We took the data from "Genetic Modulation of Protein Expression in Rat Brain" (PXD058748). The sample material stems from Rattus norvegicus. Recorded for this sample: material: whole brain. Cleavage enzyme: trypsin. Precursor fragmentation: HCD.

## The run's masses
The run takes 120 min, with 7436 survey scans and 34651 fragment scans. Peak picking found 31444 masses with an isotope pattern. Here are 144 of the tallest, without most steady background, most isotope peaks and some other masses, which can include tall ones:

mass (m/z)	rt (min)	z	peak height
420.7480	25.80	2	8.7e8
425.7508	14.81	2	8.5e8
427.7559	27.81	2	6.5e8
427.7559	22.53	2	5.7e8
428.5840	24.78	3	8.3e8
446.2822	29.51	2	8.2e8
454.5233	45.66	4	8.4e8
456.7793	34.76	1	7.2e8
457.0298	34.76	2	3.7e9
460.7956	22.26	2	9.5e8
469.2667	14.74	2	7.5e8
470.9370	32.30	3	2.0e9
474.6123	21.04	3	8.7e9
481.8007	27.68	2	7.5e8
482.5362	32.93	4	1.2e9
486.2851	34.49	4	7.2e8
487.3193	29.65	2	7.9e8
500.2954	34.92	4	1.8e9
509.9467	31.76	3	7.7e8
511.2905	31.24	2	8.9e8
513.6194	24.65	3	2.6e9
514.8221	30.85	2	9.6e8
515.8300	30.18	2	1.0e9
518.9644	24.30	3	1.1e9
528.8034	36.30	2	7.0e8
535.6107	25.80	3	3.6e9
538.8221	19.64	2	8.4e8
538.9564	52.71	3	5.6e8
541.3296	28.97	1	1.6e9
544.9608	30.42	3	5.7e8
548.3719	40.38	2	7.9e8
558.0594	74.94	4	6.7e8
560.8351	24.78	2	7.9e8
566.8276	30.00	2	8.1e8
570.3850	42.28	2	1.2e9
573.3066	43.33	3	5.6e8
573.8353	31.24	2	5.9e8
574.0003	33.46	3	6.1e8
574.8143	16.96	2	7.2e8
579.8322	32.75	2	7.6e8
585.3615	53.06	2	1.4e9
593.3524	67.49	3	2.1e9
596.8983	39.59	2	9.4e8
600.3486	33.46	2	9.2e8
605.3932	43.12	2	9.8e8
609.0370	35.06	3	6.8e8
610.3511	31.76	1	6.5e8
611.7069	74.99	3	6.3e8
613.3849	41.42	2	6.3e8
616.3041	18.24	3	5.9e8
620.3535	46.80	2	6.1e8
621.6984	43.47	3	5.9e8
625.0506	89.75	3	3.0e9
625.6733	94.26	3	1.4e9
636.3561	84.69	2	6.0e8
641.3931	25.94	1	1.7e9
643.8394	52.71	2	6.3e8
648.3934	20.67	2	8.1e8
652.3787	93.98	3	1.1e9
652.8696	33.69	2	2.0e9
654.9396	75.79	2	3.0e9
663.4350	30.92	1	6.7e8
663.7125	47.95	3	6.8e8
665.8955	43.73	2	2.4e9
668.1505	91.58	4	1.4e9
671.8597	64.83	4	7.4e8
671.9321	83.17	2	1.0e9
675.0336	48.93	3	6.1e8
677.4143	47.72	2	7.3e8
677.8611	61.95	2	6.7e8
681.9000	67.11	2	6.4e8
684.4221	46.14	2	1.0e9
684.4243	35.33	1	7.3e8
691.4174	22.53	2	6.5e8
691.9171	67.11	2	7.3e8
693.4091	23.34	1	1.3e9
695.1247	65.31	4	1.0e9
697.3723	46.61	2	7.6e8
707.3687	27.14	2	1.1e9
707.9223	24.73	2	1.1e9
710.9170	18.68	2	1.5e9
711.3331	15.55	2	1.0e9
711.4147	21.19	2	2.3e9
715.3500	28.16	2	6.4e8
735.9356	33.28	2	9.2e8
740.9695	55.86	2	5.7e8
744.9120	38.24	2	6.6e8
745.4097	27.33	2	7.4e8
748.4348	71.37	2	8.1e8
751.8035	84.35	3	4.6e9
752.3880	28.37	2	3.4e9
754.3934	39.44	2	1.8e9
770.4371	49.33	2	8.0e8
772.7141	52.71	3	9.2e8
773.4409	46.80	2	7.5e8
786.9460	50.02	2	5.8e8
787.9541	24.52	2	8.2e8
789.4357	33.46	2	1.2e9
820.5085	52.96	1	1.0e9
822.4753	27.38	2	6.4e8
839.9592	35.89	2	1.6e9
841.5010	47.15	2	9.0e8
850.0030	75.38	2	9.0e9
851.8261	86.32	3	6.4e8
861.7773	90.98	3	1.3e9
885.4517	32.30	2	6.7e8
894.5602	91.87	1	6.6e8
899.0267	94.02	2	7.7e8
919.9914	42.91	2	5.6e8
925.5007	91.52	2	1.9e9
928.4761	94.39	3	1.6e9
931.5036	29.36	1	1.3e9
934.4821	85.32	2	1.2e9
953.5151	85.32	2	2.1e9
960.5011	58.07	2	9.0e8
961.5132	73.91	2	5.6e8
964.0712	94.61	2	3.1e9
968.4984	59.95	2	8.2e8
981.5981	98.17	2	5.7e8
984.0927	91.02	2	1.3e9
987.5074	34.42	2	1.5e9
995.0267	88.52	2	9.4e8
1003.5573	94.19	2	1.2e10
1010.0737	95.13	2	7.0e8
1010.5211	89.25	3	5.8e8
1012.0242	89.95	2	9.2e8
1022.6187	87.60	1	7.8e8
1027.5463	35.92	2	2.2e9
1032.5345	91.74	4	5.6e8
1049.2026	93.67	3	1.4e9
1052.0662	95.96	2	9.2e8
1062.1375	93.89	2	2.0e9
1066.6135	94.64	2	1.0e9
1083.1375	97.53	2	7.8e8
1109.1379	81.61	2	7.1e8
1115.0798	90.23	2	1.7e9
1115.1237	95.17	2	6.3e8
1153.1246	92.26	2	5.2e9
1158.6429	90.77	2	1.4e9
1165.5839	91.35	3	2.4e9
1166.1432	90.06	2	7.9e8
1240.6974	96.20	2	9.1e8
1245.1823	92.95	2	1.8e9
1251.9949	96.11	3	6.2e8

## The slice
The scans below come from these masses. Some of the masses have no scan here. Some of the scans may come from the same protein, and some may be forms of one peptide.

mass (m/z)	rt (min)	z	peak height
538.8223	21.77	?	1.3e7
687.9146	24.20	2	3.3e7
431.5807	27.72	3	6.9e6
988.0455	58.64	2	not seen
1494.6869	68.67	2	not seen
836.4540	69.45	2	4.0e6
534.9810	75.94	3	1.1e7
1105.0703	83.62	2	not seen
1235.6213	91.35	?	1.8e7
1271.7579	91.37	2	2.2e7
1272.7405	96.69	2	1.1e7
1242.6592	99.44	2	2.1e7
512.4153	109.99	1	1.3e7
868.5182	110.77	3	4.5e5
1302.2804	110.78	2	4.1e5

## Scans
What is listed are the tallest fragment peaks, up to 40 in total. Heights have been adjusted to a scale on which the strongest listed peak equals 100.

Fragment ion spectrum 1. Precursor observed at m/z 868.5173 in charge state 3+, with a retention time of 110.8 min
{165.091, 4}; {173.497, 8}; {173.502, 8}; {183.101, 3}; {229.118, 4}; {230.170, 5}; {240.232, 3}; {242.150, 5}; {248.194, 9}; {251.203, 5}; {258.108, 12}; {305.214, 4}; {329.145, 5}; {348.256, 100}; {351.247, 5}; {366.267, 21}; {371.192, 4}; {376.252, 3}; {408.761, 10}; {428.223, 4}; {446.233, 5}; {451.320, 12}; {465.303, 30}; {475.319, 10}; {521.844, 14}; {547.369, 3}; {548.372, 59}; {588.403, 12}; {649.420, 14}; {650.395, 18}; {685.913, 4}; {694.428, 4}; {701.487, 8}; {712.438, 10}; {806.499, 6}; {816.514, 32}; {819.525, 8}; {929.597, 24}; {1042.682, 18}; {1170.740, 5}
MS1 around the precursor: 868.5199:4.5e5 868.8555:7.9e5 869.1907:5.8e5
Interpreted peaks: [(348.256, "a1"), (548.372, "y2"), (816.514, "b5"), (929.597, "b6"), (1042.682, "b7"), (649.420, "y3"), (258.108, "internal QE"), (588.403, "b3"), (451.320, "y1"), (475.319, "b2"), (819.525, "y5"), (701.487, "b4"), (242.150, "internal LQ"), (329.145, "internal QEA"), (1170.740, "b8"), (371.192, "internal LQE"), (305.214, "tag ion"), (229.118, "internal LD"), (376.252, "b1")]
Interpretation: (tmtpro)-AVILDLLQEALTEAGLTPK(tmtpro), probability 99%

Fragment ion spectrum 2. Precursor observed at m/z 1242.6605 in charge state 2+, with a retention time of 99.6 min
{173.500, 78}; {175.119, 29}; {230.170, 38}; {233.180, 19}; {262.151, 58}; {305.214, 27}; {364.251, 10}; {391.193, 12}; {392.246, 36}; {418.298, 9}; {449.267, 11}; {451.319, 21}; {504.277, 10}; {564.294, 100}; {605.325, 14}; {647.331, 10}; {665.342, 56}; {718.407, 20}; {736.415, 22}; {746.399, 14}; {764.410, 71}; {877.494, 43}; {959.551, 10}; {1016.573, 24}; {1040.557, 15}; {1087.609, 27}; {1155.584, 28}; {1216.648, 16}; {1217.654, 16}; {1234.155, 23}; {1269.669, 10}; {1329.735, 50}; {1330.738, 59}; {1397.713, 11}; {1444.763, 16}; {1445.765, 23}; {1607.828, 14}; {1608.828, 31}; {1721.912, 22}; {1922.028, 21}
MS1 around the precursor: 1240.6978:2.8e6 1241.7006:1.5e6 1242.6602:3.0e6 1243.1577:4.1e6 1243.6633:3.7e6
Interpreted peaks: [(564.294, "b3"), (764.410, "b5"), (1330.738, "y13 iso1"), (262.151, "y2"), (665.342, "b4"), (1329.735, "y13"), (877.494, "b6"), (392.246, "b1"), (175.119, "y1"), (1155.584, "b8"), (305.214, "tag ion"), (1087.609, "y11"), (1016.573, "y10"), (1234.155, "precursor-NH3²⁺"), (1445.765, "y14 iso1"), (736.415, "a5"), (718.407, "y6"), (1217.654, "y12 iso1"), (1216.648, "y12"), (1444.763, "y14"), (1040.557, "b7"), (605.325, "y5"), (746.399, "b5-H2O"), (1607.828, "y15"), (391.193, "y3"), (1397.713, "b10"), (449.267, "b2"), (959.551, "y9"), (504.277, "y4"), (364.251, "a1"), (647.331, "b4-H2O")]
Interpretation: (tmtpro)-SGDTVLYDLEAGGALLTLESR, probability 99%

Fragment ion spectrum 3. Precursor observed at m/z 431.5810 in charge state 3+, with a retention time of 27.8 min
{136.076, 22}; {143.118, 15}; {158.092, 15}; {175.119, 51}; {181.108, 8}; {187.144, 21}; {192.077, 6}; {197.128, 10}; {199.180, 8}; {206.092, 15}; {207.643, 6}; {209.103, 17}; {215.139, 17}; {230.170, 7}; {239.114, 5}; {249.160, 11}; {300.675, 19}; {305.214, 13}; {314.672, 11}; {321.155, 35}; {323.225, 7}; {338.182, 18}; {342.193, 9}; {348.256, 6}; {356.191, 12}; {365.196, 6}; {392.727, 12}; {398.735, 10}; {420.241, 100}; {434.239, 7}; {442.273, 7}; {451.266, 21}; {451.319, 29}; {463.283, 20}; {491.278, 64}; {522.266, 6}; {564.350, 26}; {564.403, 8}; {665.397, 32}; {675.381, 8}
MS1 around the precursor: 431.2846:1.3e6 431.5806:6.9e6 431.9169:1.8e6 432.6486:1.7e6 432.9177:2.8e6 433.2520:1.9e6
Interpreted peaks: [(420.241, "b1"), (491.278, "b2"), (175.119, "y1"), (321.155, "y2-NH3"), (665.397, "y5"), (564.350, "y4"), (136.076, "imm. Y"), (451.266, "y3"), (187.144, "internal TL-CO"), (463.283, "a2"), (338.182, "y2"), (209.103, "internal AH"), (215.139, "internal TL"), (158.092, "y1-NH3"), (305.214, "tag ion"), (392.727, "y6-H2O²⁺"), (356.191, "b4-H2O²⁺"), (314.672, "b3²⁺"), (197.128, "internal TL-H2O"), (181.108, "internal AH-CO"), (434.239, "y3-NH3"), (365.196, "b4²⁺"), (239.114, "internal HT")]
Interpretation: (tmtpro)-DAHTLIYR, probability 99%

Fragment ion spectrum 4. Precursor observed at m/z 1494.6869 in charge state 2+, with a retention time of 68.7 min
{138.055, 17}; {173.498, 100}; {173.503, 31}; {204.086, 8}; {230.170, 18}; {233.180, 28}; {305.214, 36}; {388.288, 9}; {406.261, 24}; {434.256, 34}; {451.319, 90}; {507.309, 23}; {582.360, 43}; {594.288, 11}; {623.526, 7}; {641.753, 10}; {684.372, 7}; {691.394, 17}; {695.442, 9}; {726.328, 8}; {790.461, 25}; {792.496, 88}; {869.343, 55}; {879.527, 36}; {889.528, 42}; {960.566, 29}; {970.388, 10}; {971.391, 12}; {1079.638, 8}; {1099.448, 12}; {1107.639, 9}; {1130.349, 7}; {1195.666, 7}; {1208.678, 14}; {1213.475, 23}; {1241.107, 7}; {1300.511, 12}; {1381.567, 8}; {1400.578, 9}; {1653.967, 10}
Interpreted peaks: [(451.319, "y1"), (792.496, "y4"), (869.343, "b4"), (582.360, "y2"), (305.214, "tag ion"), (879.527, "y5"), (434.256, "b1"), (406.261, "a1"), (1213.475, "b7"), (1300.511, "b8"), (594.288, "b2"), (970.388, "b5"), (695.442, "y3"), (726.328, "a3"), (1381.567, "b9-H2O"), (1195.666, "y8")]
Interpretation: (tmtpro)-EC(cam)C(cam)DTQDSVSC(cam)FSTQSPLMK(tmtpro), probability 99%

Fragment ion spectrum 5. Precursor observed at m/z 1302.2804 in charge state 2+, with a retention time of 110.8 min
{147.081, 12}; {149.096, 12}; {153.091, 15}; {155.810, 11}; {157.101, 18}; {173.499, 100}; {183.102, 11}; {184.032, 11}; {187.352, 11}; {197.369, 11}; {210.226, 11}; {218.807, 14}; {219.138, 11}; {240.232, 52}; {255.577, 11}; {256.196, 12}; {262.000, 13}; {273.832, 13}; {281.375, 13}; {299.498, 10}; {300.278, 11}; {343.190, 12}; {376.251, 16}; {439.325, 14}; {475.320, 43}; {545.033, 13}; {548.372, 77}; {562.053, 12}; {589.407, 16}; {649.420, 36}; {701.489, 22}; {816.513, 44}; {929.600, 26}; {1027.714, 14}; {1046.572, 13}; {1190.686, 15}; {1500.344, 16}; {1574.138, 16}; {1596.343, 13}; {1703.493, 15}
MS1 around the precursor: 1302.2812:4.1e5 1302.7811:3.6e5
The same neutral mass as scan 1, at another charge and at about the same time. The peaks in common include scan 1's b1, b2, b4, b5, b6, y2 and y3.
Interpreted peaks: [(548.372, "y2"), (816.513, "b5"), (475.320, "b2"), (649.420, "y3"), (929.600, "b6"), (701.489, "b4"), (376.251, "b1")]
Interpretation: (tmtpro)-AVILDLLQEALTEAGLTPK(tmtpro), probability 90%

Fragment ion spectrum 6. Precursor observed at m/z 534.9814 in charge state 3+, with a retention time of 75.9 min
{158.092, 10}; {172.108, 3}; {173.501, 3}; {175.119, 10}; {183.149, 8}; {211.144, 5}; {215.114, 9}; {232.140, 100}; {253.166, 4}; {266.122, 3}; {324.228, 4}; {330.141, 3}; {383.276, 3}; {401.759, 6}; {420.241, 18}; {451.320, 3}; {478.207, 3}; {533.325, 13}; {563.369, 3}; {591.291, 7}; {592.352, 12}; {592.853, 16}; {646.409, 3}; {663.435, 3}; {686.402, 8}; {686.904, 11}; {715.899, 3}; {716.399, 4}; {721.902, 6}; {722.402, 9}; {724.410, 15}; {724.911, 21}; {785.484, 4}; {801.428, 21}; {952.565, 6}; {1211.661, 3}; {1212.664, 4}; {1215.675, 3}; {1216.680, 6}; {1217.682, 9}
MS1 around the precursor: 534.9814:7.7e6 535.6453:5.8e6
Interpreted peaks: [(232.140, "y2"), (801.428, "y7"), (420.241, "b1"), (592.853, "y10²⁺ iso1"), (533.325, "b2"), (592.352, "y10²⁺"), (686.904, "b9²⁺ iso1"), (158.092, "y1-NH3"), (175.119, "y1"), (215.114, "y2-NH3"), (183.149, "internal PI-CO"), (686.402, "b9²⁺"), (591.291, "y5"), (401.759, "b4²⁺"), (211.144, "internal PI"), (324.228, "internal PIL"), (785.484, "b4-NH3"), (478.207, "y4"), (646.409, "b3"), (330.141, "y3-NH3"), (563.369, "b7²⁺"), (383.276, "internal ILR")]
Interpretation: (tmtpro)-DILRPILMDGR, probability 99%

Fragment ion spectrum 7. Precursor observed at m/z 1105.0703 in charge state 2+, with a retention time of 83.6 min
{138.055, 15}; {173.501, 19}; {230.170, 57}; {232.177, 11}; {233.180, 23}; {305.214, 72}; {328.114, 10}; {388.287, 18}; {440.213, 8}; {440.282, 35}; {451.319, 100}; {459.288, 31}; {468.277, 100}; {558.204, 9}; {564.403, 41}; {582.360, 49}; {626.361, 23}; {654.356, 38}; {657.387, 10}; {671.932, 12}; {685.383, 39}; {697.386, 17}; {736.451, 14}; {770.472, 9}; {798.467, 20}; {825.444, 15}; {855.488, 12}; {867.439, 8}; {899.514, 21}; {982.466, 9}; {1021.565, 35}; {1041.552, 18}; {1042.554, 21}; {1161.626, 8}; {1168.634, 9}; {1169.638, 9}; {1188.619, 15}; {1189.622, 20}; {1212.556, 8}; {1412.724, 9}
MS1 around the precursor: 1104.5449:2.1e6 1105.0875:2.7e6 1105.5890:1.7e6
Interpreted peaks: [(451.319, "y1"), (468.277, "b1"), (305.214, "tag ion"), (564.403, "y2"), (654.356, "b2"), (440.282, "a1"), (626.361, "a2"), (899.514, "y5"), (736.451, "y4"), (328.114, "internal PDD"), (558.204, "internal PDDTE")]
Interpretation: (tmtpro)-YWPDDTEVYGDIK(tmtpro), probability 99%

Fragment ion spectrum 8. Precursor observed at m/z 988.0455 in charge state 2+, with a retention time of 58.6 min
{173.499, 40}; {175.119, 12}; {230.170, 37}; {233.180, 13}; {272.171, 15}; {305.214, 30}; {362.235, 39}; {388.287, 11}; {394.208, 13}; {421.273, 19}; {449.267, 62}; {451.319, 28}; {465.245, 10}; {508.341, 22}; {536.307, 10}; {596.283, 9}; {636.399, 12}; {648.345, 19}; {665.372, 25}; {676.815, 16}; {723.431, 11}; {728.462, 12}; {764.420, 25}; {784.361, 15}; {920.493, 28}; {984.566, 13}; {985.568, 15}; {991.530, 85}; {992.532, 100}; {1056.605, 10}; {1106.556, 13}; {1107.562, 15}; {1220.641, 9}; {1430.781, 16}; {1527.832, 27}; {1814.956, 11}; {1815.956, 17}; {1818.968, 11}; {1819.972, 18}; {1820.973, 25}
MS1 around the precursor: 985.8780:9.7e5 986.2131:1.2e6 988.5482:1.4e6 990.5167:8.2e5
Interpreted peaks: [(992.532, "y10 iso1"), (991.530, "y10"), (449.267, "b2"), (362.235, "b1"), (305.214, "tag ion"), (920.493, "y9"), (665.372, "y6"), (648.345, "y6-NH3"), (421.273, "a2"), (1107.562, "y11 iso1"), (985.568, "b7 iso1"), (272.171, "y2"), (984.566, "b7"), (394.208, "internal PPQA"), (1106.556, "y11"), (175.119, "y1"), (536.307, "internal PPLLD")]
Interpretation: (tmtpro)-GSPPLLDAPASPPQAPR, probability 99%

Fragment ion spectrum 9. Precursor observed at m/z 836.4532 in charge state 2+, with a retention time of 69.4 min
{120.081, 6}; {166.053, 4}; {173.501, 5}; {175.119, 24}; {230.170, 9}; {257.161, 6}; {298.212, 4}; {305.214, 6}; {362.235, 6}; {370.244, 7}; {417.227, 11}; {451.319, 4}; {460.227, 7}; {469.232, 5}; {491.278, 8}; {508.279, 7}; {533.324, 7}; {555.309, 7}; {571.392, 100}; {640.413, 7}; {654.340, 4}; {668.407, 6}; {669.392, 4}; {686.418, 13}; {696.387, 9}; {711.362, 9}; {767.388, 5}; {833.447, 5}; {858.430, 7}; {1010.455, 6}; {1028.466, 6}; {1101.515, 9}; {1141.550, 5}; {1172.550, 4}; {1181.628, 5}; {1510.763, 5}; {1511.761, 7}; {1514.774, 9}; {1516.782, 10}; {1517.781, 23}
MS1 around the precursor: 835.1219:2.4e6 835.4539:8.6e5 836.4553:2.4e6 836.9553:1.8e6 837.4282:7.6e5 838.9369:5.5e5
Interpreted peaks: [(175.119, "y1"), (491.278, "b2"), (370.244, "y3-NH3"), (257.161, "y2-NH3"), (305.214, "tag ion"), (1181.628, "y9"), (1172.550, "b7")]
Interpretation: (tmtpro)-ADPTHWC(cam)LLVR, probability 40%

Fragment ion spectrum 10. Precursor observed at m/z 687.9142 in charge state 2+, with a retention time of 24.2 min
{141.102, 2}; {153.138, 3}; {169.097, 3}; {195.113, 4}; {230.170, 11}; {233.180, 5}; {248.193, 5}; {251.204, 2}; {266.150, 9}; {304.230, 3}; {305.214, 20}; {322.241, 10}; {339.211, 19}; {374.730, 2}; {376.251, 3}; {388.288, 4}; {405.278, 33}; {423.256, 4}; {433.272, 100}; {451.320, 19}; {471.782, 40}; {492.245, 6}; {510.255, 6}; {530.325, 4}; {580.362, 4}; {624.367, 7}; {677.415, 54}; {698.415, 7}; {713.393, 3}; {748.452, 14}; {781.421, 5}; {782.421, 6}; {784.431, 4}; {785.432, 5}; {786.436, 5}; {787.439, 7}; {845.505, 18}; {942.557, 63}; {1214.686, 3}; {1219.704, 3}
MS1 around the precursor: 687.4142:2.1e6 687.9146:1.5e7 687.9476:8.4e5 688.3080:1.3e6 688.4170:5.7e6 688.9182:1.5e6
Interpreted peaks: [(433.272, "b1"), (942.557, "y6"), (677.415, "y3"), (471.782, "y6²⁺"), (405.278, "a1"), (305.214, "tag ion"), (451.320, "y1"), (845.505, "y5"), (748.452, "y4"), (266.150, "internal PPA"), (698.415, "b4"), (492.245, "internal PPAPE"), (530.325, "b2"), (195.113, "internal PP"), (580.362, "y2"), (423.256, "y5²⁺"), (169.097, "internal PA"), (141.102, "internal PA-CO"), (374.730, "y4²⁺")]
Interpretation: (tmtpro)-QPPAPEK(tmtpro), probability 99%

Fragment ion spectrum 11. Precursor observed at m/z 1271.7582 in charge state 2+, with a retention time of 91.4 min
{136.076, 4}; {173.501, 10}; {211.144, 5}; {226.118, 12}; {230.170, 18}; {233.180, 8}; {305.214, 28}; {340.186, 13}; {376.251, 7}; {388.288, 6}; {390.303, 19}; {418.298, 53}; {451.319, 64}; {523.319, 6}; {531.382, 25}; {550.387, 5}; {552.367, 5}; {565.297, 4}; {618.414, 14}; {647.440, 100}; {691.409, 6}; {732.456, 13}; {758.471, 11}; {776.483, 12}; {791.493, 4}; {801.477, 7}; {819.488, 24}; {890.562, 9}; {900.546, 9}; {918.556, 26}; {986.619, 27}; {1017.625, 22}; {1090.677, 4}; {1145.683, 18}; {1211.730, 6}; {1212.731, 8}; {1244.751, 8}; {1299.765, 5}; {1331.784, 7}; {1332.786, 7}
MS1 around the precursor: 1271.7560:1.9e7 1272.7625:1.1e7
Interpreted peaks: [(647.440, "y3"), (451.319, "y1"), (418.298, "b1"), (305.214, "tag ion"), (986.619, "y6"), (918.556, "b6"), (531.382, "b2"), (819.488, "b5"), (1017.625, "b7"), (390.303, "a1"), (1145.683, "b8"), (618.414, "b3"), (340.186, "internal PLE"), (732.456, "b4"), (776.483, "y4"), (226.118, "internal PQ"), (758.471, "y4-H2O"), (900.546, "b6-H2O"), (890.562, "a6"), (1212.731, "y8 iso1"), (1244.751, "b9"), (1332.786, "b10 iso1"), (1331.784, "b10"), (801.477, "b5-H2O"), (1211.730, "y8"), (550.387, "y2"), (211.144, "internal PL"), (565.297, "internal PQPLE"), (791.493, "a5")]
Interpretation: (tmtpro)-LLSNSVVQVSPQPLEPVK(tmtpro), probability 99%

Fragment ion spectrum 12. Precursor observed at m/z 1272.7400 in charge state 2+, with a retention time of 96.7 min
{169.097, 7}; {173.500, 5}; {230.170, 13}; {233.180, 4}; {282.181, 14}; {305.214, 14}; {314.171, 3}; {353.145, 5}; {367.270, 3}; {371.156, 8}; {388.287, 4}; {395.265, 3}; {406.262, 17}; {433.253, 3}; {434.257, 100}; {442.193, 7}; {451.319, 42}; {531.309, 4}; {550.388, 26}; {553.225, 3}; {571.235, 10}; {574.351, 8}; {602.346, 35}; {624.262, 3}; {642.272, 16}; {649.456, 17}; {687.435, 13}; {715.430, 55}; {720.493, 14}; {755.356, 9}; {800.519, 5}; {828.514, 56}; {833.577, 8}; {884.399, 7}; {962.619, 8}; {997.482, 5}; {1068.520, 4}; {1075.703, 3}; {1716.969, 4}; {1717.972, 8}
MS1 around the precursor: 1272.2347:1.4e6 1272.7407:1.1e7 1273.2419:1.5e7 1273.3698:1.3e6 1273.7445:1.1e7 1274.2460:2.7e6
Interpreted peaks: [(434.257, "b1"), (828.514, "b5"), (715.430, "b4"), (451.319, "y1"), (602.346, "b3"), (550.388, "y2"), (649.456, "y3"), (406.262, "a1"), (282.181, "internal PAL"), (305.214, "tag ion"), (720.493, "y4"), (687.435, "a4"), (571.235, "internal PGSEAE"), (574.351, "a3"), (371.156, "internal PGSE"), (962.619, "y6"), (1717.972, "y14 iso1"), (833.577, "y5"), (442.193, "internal PGSEA"), (169.097, "internal PA"), (800.519, "a5"), (531.309, "b2"), (1716.969, "y14"), (395.265, "internal PALL"), (1075.703, "y7"), (314.171, "internal EAI")]
Interpretation: (tmtpro)-EPALLPGSEAEAIELAVVK(tmtpro), probability 99%

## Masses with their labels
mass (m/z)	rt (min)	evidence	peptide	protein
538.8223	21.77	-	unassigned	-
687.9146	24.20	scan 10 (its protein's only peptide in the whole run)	(tmtpro)-QPPAPEK(tmtpro)	Arhgap32 (rests on one peptide)
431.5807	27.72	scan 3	(tmtpro)-DAHTLIYR	Mrpl39
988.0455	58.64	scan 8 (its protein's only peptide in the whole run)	(tmtpro)-GSPPLLDAPASPPQAPR	Pitpnm3 (rests on one peptide)
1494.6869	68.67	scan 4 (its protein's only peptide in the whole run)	(tmtpro)-EC(cam)C(cam)DTQDSVSC(cam)FSTQSPLMK(tmtpro)	Vitamin D-binding protein (A0A8I5ZW66) (rests on one peptide)
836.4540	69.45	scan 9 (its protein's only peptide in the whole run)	(tmtpro)-ADPTHWC(cam)LLVR (only a guess)	Cpsf1, if the peptide is right (rests on one peptide)
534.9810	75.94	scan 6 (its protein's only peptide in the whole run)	(tmtpro)-DILRPILMDGR	Vwa5al1 (rests on one peptide)
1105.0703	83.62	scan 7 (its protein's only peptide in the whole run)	(tmtpro)-YWPDDTEVYGDIK(tmtpro)	Ptprt (rests on one peptide)
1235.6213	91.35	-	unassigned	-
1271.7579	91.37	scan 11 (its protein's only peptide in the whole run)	(tmtpro)-LLSNSVVQVSPQPLEPVK(tmtpro)	Coro2a (rests on one peptide)
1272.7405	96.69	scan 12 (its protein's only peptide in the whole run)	(tmtpro)-EPALLPGSEAEAIELAVVK(tmtpro)	Nsmf (rests on one peptide)
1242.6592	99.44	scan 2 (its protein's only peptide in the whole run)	(tmtpro)-SGDTVLYDLEAGGALLTLESR	Strn4 (rests on one peptide)
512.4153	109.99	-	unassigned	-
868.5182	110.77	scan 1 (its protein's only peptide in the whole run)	(tmtpro)-AVILDLLQEALTEAGLTPK(tmtpro)	Osgep (rests on one peptide)
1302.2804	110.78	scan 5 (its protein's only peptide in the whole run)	(tmtpro)-AVILDLLQEALTEAGLTPK(tmtpro)	Osgep (rests on one peptide)